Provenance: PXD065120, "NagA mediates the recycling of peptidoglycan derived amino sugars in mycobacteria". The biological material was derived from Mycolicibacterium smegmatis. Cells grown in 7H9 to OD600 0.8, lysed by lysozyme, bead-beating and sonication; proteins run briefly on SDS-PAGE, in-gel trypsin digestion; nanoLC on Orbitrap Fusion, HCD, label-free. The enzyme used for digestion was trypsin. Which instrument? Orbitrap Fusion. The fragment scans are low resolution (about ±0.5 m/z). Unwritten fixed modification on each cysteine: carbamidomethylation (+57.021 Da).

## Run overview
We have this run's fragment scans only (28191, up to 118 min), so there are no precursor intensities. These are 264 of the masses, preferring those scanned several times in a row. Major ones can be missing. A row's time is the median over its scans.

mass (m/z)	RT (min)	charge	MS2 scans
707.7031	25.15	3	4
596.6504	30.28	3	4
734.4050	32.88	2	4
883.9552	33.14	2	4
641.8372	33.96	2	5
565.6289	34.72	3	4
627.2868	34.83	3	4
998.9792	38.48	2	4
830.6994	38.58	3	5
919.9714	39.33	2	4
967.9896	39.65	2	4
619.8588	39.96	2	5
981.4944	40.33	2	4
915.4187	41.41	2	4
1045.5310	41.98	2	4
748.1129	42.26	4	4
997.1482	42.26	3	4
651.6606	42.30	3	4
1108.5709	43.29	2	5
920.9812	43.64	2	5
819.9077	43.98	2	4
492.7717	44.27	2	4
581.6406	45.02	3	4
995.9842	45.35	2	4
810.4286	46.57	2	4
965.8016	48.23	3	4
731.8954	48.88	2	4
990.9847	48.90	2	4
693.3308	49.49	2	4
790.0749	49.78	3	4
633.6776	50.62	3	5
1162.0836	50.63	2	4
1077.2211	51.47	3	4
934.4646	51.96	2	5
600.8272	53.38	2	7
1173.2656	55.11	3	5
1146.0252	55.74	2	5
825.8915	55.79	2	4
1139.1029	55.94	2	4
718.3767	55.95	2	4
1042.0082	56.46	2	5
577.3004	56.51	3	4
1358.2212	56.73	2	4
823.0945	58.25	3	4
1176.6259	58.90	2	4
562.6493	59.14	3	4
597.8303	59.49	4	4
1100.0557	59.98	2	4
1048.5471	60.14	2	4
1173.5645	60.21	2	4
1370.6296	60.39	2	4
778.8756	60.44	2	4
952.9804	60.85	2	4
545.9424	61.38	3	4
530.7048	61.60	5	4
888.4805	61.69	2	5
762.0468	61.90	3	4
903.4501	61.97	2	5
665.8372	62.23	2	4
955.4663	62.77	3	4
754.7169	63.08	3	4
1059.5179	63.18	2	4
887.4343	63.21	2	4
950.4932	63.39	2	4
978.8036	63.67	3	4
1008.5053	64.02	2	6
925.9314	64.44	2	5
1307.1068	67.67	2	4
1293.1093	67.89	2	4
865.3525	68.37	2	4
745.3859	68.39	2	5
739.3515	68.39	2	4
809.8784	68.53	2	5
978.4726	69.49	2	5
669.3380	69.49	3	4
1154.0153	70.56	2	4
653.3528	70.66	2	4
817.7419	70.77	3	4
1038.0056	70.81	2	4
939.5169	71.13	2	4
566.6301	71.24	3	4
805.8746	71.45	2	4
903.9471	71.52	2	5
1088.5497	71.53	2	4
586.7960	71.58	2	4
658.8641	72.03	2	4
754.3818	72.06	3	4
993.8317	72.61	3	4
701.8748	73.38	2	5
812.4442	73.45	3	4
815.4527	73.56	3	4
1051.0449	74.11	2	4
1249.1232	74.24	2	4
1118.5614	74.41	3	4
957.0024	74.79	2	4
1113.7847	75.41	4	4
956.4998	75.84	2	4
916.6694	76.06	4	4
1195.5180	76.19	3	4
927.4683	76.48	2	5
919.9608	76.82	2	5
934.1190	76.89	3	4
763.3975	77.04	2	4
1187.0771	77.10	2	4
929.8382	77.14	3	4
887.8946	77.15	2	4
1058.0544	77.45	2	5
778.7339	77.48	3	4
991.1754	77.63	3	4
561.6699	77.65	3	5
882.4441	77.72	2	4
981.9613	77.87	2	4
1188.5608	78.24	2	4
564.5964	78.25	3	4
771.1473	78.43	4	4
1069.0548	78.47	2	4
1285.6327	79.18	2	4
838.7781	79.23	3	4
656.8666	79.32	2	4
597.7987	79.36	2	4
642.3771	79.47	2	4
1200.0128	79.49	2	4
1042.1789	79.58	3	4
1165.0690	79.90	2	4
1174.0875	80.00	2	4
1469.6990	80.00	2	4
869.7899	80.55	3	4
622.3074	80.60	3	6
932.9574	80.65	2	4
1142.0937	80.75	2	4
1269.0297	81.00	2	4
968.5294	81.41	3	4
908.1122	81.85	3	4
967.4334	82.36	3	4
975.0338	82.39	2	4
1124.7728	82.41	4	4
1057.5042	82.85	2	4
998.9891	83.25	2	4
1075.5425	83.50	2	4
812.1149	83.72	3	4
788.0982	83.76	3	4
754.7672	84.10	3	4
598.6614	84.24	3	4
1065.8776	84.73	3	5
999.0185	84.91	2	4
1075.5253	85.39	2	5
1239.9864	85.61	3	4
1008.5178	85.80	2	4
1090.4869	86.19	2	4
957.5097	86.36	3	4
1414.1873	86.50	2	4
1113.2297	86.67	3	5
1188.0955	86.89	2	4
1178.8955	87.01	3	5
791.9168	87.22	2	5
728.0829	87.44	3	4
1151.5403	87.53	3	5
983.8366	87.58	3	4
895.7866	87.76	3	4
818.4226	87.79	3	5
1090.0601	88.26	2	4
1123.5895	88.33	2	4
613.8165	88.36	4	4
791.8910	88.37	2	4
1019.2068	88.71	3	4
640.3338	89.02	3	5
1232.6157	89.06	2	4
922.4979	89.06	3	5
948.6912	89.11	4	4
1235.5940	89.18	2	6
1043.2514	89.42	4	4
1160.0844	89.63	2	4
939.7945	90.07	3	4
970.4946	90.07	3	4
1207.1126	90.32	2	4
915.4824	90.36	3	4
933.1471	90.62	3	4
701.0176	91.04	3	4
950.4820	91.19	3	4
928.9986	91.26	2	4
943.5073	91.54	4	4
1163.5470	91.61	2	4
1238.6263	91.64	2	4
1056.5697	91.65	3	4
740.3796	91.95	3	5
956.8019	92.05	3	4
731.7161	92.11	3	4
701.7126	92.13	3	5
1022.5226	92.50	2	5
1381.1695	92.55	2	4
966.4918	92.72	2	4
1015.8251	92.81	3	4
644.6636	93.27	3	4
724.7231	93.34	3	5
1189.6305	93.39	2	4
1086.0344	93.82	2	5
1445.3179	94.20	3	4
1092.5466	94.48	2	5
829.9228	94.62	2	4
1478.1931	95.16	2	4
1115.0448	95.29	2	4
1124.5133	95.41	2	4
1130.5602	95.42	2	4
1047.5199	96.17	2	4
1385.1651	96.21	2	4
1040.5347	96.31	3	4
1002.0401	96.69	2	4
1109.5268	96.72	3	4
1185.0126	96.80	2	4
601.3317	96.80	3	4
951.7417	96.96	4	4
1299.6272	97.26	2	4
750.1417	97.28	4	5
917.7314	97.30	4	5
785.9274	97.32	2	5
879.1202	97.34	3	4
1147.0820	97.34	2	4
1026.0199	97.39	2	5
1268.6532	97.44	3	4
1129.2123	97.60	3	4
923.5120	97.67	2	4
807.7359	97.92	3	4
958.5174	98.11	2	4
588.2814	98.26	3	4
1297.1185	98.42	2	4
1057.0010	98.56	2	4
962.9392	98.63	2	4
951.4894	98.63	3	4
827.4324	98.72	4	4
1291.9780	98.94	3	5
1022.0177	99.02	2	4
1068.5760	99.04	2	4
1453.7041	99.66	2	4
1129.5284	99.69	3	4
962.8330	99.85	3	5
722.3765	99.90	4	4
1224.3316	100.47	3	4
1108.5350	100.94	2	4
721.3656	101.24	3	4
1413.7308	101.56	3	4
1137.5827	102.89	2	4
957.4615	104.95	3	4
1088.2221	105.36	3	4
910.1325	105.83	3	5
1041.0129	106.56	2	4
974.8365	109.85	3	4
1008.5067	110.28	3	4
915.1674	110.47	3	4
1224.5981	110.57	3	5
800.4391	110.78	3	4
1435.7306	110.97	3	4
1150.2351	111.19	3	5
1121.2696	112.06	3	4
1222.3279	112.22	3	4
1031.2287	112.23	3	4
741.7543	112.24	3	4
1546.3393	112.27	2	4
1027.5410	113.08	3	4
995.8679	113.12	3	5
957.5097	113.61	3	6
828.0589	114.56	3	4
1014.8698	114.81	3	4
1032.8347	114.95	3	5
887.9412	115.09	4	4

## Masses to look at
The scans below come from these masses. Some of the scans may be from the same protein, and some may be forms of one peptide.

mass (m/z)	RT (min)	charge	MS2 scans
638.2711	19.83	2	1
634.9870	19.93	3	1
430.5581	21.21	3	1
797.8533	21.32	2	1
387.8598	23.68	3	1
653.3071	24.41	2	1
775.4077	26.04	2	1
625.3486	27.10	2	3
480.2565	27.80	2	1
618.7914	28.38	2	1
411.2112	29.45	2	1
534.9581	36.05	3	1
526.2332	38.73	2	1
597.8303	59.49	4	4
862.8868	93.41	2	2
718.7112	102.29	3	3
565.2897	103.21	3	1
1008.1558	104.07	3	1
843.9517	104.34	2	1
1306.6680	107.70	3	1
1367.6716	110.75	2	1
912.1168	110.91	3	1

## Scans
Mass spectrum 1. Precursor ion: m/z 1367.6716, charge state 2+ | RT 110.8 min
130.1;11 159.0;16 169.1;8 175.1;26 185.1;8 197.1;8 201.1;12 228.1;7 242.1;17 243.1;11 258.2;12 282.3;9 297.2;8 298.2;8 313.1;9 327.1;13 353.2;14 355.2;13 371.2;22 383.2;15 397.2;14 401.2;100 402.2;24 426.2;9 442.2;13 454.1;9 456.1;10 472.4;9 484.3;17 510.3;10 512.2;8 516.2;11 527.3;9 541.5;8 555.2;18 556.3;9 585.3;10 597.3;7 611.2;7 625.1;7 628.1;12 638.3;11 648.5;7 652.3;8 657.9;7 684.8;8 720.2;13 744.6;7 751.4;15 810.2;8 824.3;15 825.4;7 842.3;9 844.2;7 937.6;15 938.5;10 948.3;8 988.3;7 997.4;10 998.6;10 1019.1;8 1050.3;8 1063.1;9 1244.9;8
Putative IDs: {"GAIELAWTLLTNPVEEGGYGFDPER": "90%"}
Source protein: Alanine--tRNA ligase (alaS, A0QWQ4)
Fragment annotation:
imm(W)	159.0
y1	175.1
b3	242.1
b4-H2O	353.2
b4	371.2
y3-H2O	383.2
y3	401.2
y3 iso1	402.2
b5	484.3
y4	516.2
a6	527.3
b6	555.2
b6 iso1	556.3
y6	720.2
b9-H2O	937.6
b9-H2O iso1	938.5
y9	997.4

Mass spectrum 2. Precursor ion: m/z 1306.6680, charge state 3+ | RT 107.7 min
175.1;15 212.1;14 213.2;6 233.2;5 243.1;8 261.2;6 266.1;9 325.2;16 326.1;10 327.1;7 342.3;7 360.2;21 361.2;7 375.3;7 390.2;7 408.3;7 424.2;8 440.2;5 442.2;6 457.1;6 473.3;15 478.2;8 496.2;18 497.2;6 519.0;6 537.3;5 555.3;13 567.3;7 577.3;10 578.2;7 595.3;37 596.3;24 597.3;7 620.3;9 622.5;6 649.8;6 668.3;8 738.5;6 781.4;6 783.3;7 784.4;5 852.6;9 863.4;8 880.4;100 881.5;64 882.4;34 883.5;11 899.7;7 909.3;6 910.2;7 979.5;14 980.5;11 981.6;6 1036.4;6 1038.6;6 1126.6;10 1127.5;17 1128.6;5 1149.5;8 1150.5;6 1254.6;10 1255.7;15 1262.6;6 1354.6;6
Putative IDs: {"AGHTEVPSASVILDDPNLLFVNAGM[Oxidation]VQFVPYFLGQR": "99%"}
Source protein: Alanine--tRNA ligase (alaS, A0QWQ4)
Fragment annotation:
y1	175.1
b3	266.1
y3-H2O	342.3
y3	360.2
b8²⁺	390.2
y4	473.3
b5-H2O	478.2
b5	496.2
b5 iso1	497.2
a6	567.3
b6-H2O	577.3
b6	595.3
y5	620.3
y6	783.3
b17²⁺	852.6
y7-NH3	863.4
y7	880.4
y7 iso1	881.5
y8	979.5
b11	1036.4
y9	1126.6
b12	1149.5
b12 iso1	1150.5
y10	1254.6

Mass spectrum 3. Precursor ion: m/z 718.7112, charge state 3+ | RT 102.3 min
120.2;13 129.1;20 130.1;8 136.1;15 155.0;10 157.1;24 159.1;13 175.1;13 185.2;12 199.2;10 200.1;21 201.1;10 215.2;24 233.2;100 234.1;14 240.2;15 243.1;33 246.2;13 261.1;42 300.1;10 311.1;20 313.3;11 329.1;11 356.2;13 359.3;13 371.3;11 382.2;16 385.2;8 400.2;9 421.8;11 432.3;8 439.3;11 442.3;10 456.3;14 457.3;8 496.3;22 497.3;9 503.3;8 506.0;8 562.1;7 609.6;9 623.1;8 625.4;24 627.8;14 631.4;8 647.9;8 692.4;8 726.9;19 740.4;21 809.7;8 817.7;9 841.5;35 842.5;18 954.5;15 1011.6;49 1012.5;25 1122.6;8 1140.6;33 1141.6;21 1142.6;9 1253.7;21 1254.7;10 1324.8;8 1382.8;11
Putative IDs: {"FILEQAAGALEGLTDEHLAR": "99%"}
Source protein: L-erythrulose-1-phosphate isomerase (lerI, A0R756)
Fragment annotation:
imm(F)	120.2
y1-H2O	157.1
y1	175.1
a2	233.2
y2	246.2
b2	261.1
y5²⁺	313.3
b3-H2O	356.2
y3	359.3
y4	496.3
y4 iso1	497.3
b4	503.3
y10-H2O²⁺	562.1
y5	625.4
y11²⁺	627.8
b5	631.4
y14²⁺	726.9
y6	740.4
y7	841.5
y7 iso1	842.5
y8	954.5
y9	1011.6
y9 iso1	1012.5
y10-H2O	1122.6
y10	1140.6
y10 iso1	1141.6
y11	1253.7
y11 iso1	1254.7
y12	1324.8

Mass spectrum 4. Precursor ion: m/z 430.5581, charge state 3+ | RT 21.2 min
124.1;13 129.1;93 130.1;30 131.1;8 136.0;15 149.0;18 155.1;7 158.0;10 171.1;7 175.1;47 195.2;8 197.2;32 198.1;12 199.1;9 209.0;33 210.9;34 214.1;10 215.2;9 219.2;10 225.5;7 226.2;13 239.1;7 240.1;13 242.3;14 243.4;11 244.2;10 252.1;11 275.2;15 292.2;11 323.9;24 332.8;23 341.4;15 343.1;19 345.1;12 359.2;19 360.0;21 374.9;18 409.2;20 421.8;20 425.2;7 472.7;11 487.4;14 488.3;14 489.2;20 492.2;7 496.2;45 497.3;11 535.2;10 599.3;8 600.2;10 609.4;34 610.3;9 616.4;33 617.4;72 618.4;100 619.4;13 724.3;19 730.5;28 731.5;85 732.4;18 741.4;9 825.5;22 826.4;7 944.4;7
Putative IDs: {"KQAHTDLSAYR": "99%"}
Source protein: Alanine--tRNA ligase (alaS, A0QWQ4)
Fragment annotation:
b2²⁺	129.1
imm(Y)	136.0
y1-NH3	158.0
y1	175.1
b2-H2O	239.1
b2-NH3	240.1
b6²⁺	341.4
y3	409.2
y4	496.2
y4 iso1	497.3
y5	609.4
y5 iso1	610.3
y6	724.3
y7	825.5
y7 iso1	826.4
y8-H2O	944.4

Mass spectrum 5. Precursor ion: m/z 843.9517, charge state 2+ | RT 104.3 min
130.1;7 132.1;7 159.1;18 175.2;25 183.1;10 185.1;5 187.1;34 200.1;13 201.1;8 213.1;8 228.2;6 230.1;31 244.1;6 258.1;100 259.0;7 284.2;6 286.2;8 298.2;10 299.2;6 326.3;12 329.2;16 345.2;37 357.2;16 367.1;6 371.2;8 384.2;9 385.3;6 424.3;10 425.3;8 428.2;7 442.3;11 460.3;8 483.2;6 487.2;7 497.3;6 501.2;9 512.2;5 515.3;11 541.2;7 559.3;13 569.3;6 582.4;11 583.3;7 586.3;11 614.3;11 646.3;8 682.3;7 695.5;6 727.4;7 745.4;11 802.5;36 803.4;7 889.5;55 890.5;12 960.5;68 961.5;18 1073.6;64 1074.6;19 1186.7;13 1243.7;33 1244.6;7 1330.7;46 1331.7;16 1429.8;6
Putative IDs: {"AWVSGLLASGWVDAVR": "99%"}
Source protein: Exodeoxyribonuclease III Xth (MSMEI_1617, I7G647)
Fragment annotation:
imm(W)	159.1
y1	175.2
a2	230.1
b2	258.1
a3	329.2
y3	345.2
b3	357.2
y4-H2O	442.3
y4	460.3
b5-H2O	483.2
b5	501.2
y5	559.3
a6	586.3
b6	614.3
y6	745.4
y7	802.5
y7 iso1	803.4
y8	889.5
y8 iso1	890.5
y9	960.5
y9 iso1	961.5
y10	1073.6
y10 iso1	1074.6
y11	1186.7
y12	1243.7
y12 iso1	1244.6
y13	1330.7
y13 iso1	1331.7
y14	1429.8

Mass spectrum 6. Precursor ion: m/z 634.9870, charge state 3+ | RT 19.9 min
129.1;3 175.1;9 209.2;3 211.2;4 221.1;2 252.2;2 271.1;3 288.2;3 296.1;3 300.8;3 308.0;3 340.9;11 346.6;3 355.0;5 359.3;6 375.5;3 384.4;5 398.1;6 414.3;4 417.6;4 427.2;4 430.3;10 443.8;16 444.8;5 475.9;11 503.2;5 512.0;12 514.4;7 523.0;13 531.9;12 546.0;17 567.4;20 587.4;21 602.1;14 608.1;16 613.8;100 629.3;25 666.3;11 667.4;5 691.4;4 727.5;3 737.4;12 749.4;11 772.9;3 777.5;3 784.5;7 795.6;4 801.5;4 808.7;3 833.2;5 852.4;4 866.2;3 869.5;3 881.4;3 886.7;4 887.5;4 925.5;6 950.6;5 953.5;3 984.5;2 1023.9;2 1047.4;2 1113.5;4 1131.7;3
Putative IDs: {"RGATQGHSGTHM[Oxidation]VHAALR": "99%"}
Source protein: Alanine--tRNA ligase (alaS, A0QWQ4)
Fragment annotation:
a1	129.1
y1	175.1
y2	288.2
y3	359.3
y4	430.3
y8²⁺	475.9
b5	514.4
b11²⁺ or y10-H2O²⁺	546.0
y5	567.4
parent-H2O³⁺	629.3
y6	666.3
y6 iso1	667.4
b7-NH3	691.4
b14²⁺	737.4
b15²⁺	772.9
b9	852.4
y8	950.6
b10	953.5

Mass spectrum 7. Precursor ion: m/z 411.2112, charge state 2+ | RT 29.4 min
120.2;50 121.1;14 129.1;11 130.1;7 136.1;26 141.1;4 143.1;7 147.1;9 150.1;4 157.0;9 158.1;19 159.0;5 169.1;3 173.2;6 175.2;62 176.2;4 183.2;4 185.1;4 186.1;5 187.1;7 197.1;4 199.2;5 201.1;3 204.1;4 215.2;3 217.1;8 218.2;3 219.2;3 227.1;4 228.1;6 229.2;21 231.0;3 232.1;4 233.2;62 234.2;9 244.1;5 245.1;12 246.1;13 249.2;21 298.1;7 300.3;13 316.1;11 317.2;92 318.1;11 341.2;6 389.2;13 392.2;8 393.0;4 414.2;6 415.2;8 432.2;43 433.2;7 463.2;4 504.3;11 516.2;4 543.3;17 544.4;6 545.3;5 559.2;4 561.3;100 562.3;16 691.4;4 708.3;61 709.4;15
Putative IDs: {"LFEDAAR": "99%"}
Source protein: Alanine--tRNA ligase (alaS, A0QWQ4)
Fragment annotation:
imm(F)	120.2
y1-H2O	157.0
y1-NH3	158.1
y1	175.2
y4²⁺	217.1
y2-H2O	228.1
y2-NH3	229.2
a2	233.2
y2	246.1
y3-NH3	300.3
y3	317.2
y4-H2O	414.2
y4-NH3	415.2
y4	432.2
y4 iso1	433.2
y5-H2O	543.3
y5-H2O iso1	544.4
y5	561.3
y5 iso1	562.3
y6-NH3	691.4
y6	708.3
y6 iso1	709.4

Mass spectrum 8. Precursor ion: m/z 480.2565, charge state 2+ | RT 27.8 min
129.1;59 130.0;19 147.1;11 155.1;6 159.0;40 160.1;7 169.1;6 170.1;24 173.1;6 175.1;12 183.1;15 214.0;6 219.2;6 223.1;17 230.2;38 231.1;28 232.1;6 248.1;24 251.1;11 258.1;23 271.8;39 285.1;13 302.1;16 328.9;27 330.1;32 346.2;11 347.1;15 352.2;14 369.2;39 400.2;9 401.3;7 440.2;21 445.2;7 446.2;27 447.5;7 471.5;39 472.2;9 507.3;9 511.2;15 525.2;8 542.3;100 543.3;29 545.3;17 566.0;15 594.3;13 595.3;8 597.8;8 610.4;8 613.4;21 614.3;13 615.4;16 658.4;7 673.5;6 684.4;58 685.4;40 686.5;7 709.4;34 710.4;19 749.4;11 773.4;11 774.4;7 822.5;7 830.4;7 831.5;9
Putative IDs: {"QFAAPVNGR": "99%"}
Source protein: Alanine--tRNA ligase (alaS, A0QWQ4)
Fragment annotation:
y1	175.1
y2-H2O	214.0
y4²⁺	223.1
a2	248.1
b2-H2O	258.1
y5²⁺	271.8
b3-NH3	330.1
y3	346.2
b3	347.1
b4-H2O	400.2
y4	445.2
parent-H2O²⁺	471.5
y5	542.3
y5 iso1	543.3
y6	613.4
y7	684.4
y8	831.5

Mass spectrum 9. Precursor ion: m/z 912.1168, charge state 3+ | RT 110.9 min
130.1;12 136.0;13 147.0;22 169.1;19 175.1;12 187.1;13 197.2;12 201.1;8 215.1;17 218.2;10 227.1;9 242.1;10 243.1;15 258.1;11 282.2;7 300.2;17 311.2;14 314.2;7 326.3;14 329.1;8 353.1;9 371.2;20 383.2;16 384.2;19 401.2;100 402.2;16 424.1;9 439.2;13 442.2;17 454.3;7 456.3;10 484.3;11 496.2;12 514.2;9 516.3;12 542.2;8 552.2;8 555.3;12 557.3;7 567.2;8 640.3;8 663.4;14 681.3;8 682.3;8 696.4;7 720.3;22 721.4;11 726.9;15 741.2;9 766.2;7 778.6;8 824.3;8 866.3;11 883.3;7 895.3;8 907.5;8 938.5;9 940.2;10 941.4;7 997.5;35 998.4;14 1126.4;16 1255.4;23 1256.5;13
The same neutral mass as scan 1, at another charge and at about the same time. Shared peaks include scan 1's b3, b4, b5, b6, y1, y3, y4 and y6.
Putative IDs: {"GAIELAWTLLTNPVEEGGYGFDPER": "99%"}
Source protein: Alanine--tRNA ligase (alaS, A0QWQ4)
Fragment annotation:
imm(Y)	136.0
y1	175.1
y3²⁺	201.1
b3	242.1
b4-H2O	353.1
b4	371.2
y3-H2O	383.2
y3-NH3	384.2
y3	401.2
y3 iso1	402.2
y7²⁺	442.2
a5	456.3
b5	484.3
y4	516.3
b6	555.3
y5	663.4
y6	720.3
y6 iso1	721.4
b7	741.2
y7-NH3	866.3
y7	883.3
y9 or y18²⁺	997.5
y10	1126.4
y11	1255.4
y11 iso1	1256.5

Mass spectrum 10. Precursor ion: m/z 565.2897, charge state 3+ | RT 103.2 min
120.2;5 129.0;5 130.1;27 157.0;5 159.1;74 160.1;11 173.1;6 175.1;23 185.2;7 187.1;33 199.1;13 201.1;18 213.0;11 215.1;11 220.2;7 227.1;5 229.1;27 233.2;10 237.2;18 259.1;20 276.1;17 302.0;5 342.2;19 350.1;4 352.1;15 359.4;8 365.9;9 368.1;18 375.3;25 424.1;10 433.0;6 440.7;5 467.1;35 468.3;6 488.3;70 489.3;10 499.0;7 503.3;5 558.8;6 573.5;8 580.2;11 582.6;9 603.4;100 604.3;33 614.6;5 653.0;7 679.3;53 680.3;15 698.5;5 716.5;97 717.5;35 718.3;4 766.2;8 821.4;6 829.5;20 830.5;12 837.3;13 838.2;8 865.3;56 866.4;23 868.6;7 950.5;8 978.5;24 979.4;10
Putative IDs: {"VHDDPDWLLDLVTR": "99%"}
Source protein: FMN-binding negative transcriptional regulator (MSMEI_0525, I7G1Z5)
Fragment annotation:
imm(W)	159.1
y1	175.1
b2	237.2
y2-NH3	259.1
y2	276.1
b3	352.1
y3	375.3
b4	467.1
b4 iso1	468.3
y4	488.3
y4 iso1	489.3
y5	603.4
y5 iso1	604.3
y10²⁺	614.6
b6	679.3
b6 iso1	680.3
y6-H2O	698.5
y6	716.5
y6 iso1	717.5
y7	829.5
y7 iso1	830.5
b7	865.3
b7 iso1	866.4
b8	978.5
b8 iso1	979.4

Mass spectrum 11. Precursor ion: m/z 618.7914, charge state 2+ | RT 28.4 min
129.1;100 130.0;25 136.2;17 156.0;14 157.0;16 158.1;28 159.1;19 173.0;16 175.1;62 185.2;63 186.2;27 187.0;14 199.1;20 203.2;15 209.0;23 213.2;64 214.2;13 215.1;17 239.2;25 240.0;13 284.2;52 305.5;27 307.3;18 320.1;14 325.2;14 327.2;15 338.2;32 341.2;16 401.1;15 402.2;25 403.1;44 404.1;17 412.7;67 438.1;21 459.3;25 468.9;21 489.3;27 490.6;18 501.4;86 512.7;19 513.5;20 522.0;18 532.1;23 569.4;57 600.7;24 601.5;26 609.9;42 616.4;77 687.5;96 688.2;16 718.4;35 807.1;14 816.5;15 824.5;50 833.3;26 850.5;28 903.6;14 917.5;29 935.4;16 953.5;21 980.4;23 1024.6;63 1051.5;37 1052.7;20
Putative IDs: {"GKAFDNDAGWR": "99%"}
Source protein: Exodeoxyribonuclease III Xth (MSMEI_1617, I7G647)
Fragment annotation:
a2 or y1-NH3	158.1
imm(W)	159.1
y1	175.1
b2	186.2
b3-H2O	239.2
y4	489.3
parent-H2O²⁺	609.9
y6	718.4
y7	833.3
y8	980.4
y9	1051.5
y9 iso1	1052.7

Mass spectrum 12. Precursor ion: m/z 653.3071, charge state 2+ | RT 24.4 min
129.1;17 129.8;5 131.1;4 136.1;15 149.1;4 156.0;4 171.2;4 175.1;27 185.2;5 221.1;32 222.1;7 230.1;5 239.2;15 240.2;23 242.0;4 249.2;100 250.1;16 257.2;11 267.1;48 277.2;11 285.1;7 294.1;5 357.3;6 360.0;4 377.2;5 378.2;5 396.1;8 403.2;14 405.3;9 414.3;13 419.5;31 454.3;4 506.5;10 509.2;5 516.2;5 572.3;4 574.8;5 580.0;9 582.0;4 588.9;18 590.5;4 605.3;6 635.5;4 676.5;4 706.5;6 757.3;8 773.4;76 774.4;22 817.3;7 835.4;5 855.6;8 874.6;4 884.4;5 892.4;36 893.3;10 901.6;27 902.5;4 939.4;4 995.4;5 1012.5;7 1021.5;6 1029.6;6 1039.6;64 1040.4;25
Putative IDs: {"EHFGETVETTR": "99%"}
Source protein: L-erythrulose-1-phosphate isomerase (lerI, A0R756)
Fragment annotation:
y1	175.1
a2	239.2
b2-H2O	249.2
b2	267.1
y3	377.2
b3	414.3
a5	572.3
y10-H2O²⁺	580.0
y10²⁺	588.9
y5	605.3
y6	706.5
y7	835.4
y8	892.4
y8 iso1	893.3
b9-H2O	1012.5
y9-H2O	1021.5
y9	1039.6
y9 iso1	1040.4

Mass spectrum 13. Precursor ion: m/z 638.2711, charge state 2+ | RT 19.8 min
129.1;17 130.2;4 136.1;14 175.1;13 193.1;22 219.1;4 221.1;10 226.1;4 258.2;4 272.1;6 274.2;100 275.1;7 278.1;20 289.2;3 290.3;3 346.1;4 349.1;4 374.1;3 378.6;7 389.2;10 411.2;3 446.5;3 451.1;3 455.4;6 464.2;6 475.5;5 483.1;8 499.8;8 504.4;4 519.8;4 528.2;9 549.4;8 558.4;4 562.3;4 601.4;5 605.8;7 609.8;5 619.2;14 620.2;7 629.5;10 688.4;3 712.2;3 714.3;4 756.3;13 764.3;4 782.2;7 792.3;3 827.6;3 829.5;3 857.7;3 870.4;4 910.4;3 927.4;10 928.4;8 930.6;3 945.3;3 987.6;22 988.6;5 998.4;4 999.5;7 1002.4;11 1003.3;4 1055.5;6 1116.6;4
Putative IDs: {"GYGAGNHDDDVR": "99%"}
Source protein: Alanine--tRNA ligase (alaS, A0QWQ4)
Fragment annotation:
imm(Y)	136.1
y1	175.1
a2	193.1
b2	221.1
y2	274.2
b3	278.1
b4	349.1
y6²⁺	378.6
y3	389.2
y8²⁺	464.2
y9²⁺	499.8
y4	504.4
y10²⁺	528.2
y11²⁺	609.8
y5	619.2
y5 iso1	620.2
parent-H2O²⁺	629.5
y6	756.3
y7	870.4
y8-NH3	910.4
y8	927.4
y9	998.4
b10	1002.4
b10 iso1	1003.3
y10	1055.5

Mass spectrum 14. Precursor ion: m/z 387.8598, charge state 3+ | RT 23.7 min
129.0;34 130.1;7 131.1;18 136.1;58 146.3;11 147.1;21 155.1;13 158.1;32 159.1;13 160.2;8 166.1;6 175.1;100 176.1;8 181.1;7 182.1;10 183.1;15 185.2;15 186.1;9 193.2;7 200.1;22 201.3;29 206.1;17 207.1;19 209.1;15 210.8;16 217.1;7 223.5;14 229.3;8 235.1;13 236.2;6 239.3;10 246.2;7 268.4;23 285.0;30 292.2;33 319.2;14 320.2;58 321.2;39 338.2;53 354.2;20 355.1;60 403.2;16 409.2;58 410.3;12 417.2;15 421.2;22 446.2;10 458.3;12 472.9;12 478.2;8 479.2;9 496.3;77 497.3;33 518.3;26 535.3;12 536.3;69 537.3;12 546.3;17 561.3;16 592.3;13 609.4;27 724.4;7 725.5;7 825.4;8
Relative to scan 4, this peptide measures about 128.09 Da lighter. Shared peaks include scan 4's y1, y3, y4, y5, y6 and y7.
Putative IDs: {"QAHTDLSAYR": "99%"}
Source protein: Alanine--tRNA ligase (alaS, A0QWQ4)
Fragment annotation:
imm(Y)	136.1
y1-NH3	158.1
y1	175.1
b2-H2O	182.1
b2-NH3	183.1
b2	200.1
b3-H2O	319.2
y2-H2O or b3-NH3	320.2
y2	338.2
y3	409.2
y3 iso1	410.3
b4-NH3	421.2
y4-H2O	478.2
y4-NH3	479.2
y4	496.3
y4 iso1	497.3
b5-H2O	535.3
y5	609.4
y6	724.4
y7	825.4

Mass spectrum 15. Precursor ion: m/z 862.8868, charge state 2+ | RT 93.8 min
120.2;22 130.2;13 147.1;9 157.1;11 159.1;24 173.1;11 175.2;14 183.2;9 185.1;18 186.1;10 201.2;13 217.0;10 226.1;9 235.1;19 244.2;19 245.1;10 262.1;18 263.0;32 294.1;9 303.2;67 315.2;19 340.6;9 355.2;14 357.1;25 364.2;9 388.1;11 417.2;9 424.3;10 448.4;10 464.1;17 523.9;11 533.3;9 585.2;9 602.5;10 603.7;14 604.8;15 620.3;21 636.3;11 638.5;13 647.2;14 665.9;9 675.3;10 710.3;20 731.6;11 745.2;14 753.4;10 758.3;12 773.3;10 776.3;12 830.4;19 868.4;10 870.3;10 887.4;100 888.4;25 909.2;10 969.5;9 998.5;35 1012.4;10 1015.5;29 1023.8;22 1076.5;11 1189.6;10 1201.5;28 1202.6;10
Putative IDs: {"FDFNWQGPLSDDQR": "99%"}
Source protein: Alanine--tRNA ligase (alaS, A0QWQ4)
Fragment annotation:
y1-H2O	157.1
imm(W)	159.1
y1	175.2
a2	235.1
b2	263.0
y2	303.2
y4	533.3
y5	620.3
b5	710.3
y7	830.4
y8	887.4
y8 iso1	888.4
y9-NH3	998.5
y9	1015.5
y10	1201.5
y10 iso1	1202.6

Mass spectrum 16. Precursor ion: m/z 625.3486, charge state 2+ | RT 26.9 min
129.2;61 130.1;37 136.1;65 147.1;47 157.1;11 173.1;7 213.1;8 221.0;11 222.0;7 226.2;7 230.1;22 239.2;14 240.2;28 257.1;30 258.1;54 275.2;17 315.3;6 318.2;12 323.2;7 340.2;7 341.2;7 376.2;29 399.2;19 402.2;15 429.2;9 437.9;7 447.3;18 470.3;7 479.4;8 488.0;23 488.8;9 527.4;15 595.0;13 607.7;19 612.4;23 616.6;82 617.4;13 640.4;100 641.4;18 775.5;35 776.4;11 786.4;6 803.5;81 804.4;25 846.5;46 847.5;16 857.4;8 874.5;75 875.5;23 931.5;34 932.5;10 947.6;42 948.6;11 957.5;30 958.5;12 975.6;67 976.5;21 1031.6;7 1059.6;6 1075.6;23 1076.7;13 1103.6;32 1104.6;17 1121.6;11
Putative IDs: {"LFEDAARATKK": "85%", "another sequence or form": "15%"}
Source protein: Alanine--tRNA ligase (alaS, A0QWQ4)
Fragment annotation:
y1-H2O	129.2
y1	147.1
y2	275.2
y3	376.2
b8²⁺	437.9
y4	447.3
parent-H2O²⁺	616.6
b7-NH3	786.4
b7	803.5
b7 iso1	804.4
b8-NH3	857.4
b8	874.5
b8 iso1	875.5
b9-H2O	957.5
b9	975.6
b9 iso1	976.5
a10	1075.6
b10	1103.6
b10 iso1	1104.6

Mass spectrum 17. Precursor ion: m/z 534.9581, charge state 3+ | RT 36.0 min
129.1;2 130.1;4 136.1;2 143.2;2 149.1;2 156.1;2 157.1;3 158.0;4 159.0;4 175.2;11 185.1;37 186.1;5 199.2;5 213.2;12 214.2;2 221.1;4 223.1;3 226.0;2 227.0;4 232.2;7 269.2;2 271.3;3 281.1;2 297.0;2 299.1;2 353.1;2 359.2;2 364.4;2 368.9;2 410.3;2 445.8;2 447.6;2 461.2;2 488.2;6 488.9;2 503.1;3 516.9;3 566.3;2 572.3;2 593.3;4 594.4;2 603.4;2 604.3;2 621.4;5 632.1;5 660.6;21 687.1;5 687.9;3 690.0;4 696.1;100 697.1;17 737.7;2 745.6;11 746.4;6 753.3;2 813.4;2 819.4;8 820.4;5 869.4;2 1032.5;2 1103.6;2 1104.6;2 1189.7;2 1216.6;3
Putative IDs: {"LVAGGTERPEAYALR": "99%"}
Source protein: Exodeoxyribonuclease III Xth (MSMEI_1617, I7G647)
Fragment annotation:
imm(Y)	136.1
y1-H2O	157.1
y1-NH3	158.0
y1	175.2
a2	185.1
b2	213.2
y2-NH3	271.3
y8²⁺	488.2
y5	593.3
y10²⁺	603.4
y11²⁺	632.1
y12²⁺	660.6
y13²⁺	696.1
y14²⁺	745.6
y7	819.4
y7 iso1	820.4

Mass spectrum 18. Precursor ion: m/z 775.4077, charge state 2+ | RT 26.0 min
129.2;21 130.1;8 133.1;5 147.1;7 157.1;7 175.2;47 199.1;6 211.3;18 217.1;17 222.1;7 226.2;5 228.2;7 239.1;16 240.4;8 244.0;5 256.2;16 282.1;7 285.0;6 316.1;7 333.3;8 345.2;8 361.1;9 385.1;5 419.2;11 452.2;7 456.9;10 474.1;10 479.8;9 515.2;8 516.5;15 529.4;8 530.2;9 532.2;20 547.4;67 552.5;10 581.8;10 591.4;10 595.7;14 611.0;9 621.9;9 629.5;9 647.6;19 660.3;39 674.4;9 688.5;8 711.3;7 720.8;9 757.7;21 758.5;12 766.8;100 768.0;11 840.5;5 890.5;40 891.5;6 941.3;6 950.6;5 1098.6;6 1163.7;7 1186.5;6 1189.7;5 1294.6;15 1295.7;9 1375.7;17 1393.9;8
Putative IDs: {"RVPVVSHDGLEADR": "99%"}
Source protein: Alanine--tRNA ligase (alaS, A0QWQ4)
Fragment annotation:
a1	129.2
y1-H2O	157.1
y1	175.2
a2	228.2
b2-NH3	239.1
b2	256.2
y3	361.1
b4	452.2
y8²⁺	456.9
y6	660.3
parent-H2O²⁺	766.8
b8	890.5
b8 iso1	891.5
y10	1098.6
b11	1189.7
y12	1294.6
y12 iso1	1295.7
b13	1375.7
y13	1393.9

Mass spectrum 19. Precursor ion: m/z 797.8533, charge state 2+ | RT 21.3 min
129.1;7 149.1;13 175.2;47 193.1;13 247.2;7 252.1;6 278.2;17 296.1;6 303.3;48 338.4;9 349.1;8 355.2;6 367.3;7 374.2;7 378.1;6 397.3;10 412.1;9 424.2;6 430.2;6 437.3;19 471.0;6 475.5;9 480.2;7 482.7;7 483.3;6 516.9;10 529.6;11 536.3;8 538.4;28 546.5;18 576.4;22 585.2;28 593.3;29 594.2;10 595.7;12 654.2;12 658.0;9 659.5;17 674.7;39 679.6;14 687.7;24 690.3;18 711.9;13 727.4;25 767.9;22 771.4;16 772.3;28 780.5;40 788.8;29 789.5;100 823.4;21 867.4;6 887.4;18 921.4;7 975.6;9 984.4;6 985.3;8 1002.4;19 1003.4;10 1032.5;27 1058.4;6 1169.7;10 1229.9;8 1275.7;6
Against scan 13, the neutral mass is about 319.16 Da heavier. The peaks in common include scan 13's b3, b4, b10 and y1. Shifted by that mass, divided by the ion's charge: scan 13's y2 to 593.3 (y4 here), y4 to 823.4 (y6 here), y6²⁺ to 538.4 (y8²⁺ here), y9²⁺ to 659.5 (y11²⁺ here).
Putative IDs: {"GYGAGNHDDDVRYR": "99%"}
Source protein: Alanine--tRNA ligase (alaS, A0QWQ4)
Fragment annotation:
y1	175.2
a2	193.1
b3	278.2
b4	349.1
y8²⁺	538.4
y4-NH3	576.4
y4	593.3
y4 iso1	594.2
y11²⁺	659.5
y5-H2O	690.3
b8	772.3
parent-H2O²⁺	788.8
y6	823.4
b9	887.4
y7-NH3	921.4
b10-H2O	984.4
b10-NH3	985.3
b10	1002.4
b10 iso1	1003.4

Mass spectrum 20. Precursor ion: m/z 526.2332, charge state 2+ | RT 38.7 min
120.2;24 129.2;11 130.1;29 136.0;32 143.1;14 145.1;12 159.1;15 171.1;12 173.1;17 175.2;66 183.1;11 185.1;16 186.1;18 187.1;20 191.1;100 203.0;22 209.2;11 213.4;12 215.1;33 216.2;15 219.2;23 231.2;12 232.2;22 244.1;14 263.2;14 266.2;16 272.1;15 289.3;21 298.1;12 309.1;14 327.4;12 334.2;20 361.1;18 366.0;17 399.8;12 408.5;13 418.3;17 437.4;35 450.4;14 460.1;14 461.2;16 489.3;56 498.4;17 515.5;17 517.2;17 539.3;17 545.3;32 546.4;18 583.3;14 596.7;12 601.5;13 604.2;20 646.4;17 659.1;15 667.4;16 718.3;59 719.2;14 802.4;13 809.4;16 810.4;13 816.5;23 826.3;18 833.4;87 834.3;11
Relative to scan 11, this peptide measures about 185.12 Da lighter. Recurring here: scan 11's y1, y4, y6 and y7.
Putative IDs: {"AFDNDAGWR": "99%"}
Source protein: Exodeoxyribonuclease III Xth (MSMEI_1617, I7G647)
Fragment annotation:
imm(F)	120.2
imm(W)	159.1
y1	175.2
a2	191.1
b2	219.2
b3	334.2
y2	361.1
y3	418.3
y4	489.3
parent-H2O²⁺	517.2
y5	604.2
y6	718.3
y6 iso1	719.2
y7	833.4
y7 iso1	834.3

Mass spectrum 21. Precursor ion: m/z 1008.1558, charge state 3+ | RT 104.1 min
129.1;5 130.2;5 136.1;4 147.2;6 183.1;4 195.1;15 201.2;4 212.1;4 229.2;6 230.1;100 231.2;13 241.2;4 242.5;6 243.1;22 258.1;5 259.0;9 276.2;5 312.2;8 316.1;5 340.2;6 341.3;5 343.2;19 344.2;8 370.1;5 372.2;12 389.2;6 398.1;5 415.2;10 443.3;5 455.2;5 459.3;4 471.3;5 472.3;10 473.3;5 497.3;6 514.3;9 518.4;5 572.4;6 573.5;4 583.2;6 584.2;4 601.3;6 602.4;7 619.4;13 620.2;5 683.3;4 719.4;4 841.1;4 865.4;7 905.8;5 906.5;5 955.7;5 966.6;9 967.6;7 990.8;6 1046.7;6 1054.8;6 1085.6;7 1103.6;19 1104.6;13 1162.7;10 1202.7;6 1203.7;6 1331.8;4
Putative IDs: {"TQIEEVTNQAVEADYEVHTFVTELEK": "99%"}
Source protein: Alanine--tRNA ligase (alaS, A0QWQ4)
Fragment annotation:
y1-H2O	129.1
imm(Y)	136.1
y1	147.2
y3²⁺	195.1
b2-H2O	212.1
b2	230.1
y2-H2O	258.1
y2	276.2
b3	343.2
y3-NH3	372.2
y3	389.2
b4-NH3	455.2
b4	472.3
y4	518.4
b5-H2O	583.2
y5	619.4
y5 iso1	620.2
b6-NH3	683.3
y14²⁺	841.1
y7	865.4
y8	966.6
y8 iso1	967.6
y18²⁺	1054.8
y9-H2O	1085.6
y9	1103.6
y9 iso1	1104.6

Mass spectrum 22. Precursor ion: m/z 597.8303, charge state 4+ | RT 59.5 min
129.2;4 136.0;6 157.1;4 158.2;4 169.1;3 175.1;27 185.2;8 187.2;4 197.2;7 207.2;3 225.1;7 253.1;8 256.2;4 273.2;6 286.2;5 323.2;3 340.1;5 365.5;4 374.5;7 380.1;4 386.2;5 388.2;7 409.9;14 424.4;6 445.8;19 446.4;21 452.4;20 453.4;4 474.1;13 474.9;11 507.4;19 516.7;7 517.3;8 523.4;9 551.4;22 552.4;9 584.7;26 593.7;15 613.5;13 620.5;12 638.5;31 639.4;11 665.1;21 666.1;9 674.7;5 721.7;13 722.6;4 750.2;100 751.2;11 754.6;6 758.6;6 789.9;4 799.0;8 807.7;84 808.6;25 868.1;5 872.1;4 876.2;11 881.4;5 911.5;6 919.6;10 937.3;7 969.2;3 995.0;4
Relative to scan 18, the neutral mass is about 838.49 Da heavier. The peaks in common include scan 18's b2, b4 and y1. Shifted by that mass, divided by the ion's charge: scan 18's y8²⁺ to 876.2 (y15²⁺ here).
Putative IDs: {"RVPVVSHDGLEADRVELILDR": "99%"}
Source protein: Alanine--tRNA ligase (alaS, A0QWQ4)
Fragment annotation:
a1	129.2
y1-NH3	158.2
y1	175.1
b2	256.2
y2-NH3	273.2
y3-NH3	386.2
b8²⁺	445.8
b4	452.4
b4 iso1	453.4
y8²⁺	507.4
a5	523.4
b5	551.4
b5 iso1	552.4
y15³⁺	584.7
parent-H2O⁴⁺	593.7
y16³⁺	613.5
b6-H2O	620.5
b6	638.5
b6 iso1	639.4
y11²⁺	665.1
y12²⁺	721.7
y13²⁺	750.2
y14²⁺	807.7
y15²⁺	876.2
y16²⁺	919.6
y17²⁺	969.2

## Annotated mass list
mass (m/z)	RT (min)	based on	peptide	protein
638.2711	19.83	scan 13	GYGAGNHDDDVR	alaS
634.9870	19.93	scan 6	RGATQGHSGTHM[Oxidation]VHAALR	alaS
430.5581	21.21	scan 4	KQAHTDLSAYR	alaS
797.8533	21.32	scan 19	GYGAGNHDDDVRYR	alaS
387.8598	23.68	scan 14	QAHTDLSAYR	alaS
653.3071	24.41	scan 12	EHFGETVETTR	lerI
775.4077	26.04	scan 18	RVPVVSHDGLEADR	alaS
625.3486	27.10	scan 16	LFEDAARATKK	alaS
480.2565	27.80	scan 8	QFAAPVNGR	alaS
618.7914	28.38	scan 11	GKAFDNDAGWR	Exodeoxyribonuclease III Xth (I7G647)
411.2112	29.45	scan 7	LFEDAAR	alaS
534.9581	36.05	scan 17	LVAGGTERPEAYALR	Exodeoxyribonuclease III Xth (I7G647)
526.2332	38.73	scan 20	AFDNDAGWR	Exodeoxyribonuclease III Xth (I7G647)
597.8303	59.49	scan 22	RVPVVSHDGLEADRVELILDR	alaS
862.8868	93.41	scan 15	FDFNWQGPLSDDQR	alaS
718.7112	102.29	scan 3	FILEQAAGALEGLTDEHLAR	lerI
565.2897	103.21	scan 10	VHDDPDWLLDLVTR	FMN-binding negative transcriptional regulator (I7G1Z5)
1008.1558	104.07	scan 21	TQIEEVTNQAVEADYEVHTFVTELEK	alaS
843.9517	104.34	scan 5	AWVSGLLASGWVDAVR	Exodeoxyribonuclease III Xth (I7G647)
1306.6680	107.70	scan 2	AGHTEVPSASVILDDPNLLFVNAGM[Oxidation]VQFVPYFLGQR	alaS
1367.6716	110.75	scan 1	GAIELAWTLLTNPVEEGGYGFDPER	alaS
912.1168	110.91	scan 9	GAIELAWTLLTNPVEEGGYGFDPER	alaS

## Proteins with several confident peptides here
- Scans 1, 2, 4, 6, 7, 8, 9, 13, 14, 15, 16, 18, 19, 21 and 22: 14 peptides of Alanine--tRNA ligase (alaS, A0QWQ4). These scans cover residues 17-52, 99-123, 267-280, 375-385, 445-455, 486-506, 574-591, 612-651 and 856-864 of its 896 residues.
- Scans 3 and 12: 2 peptides of L-erythrulose-1-phosphate isomerase (lerI, A0R756). These scans cover residues 111-121 and 153-172 of its 263 residues.
- Scans 5, 11, 17 and 20: 4 peptides of Exodeoxyribonuclease III Xth (MSMEI_1617, I7G647). These scans cover residues 190-205, 222-232 and 246-260 of its 273 residues.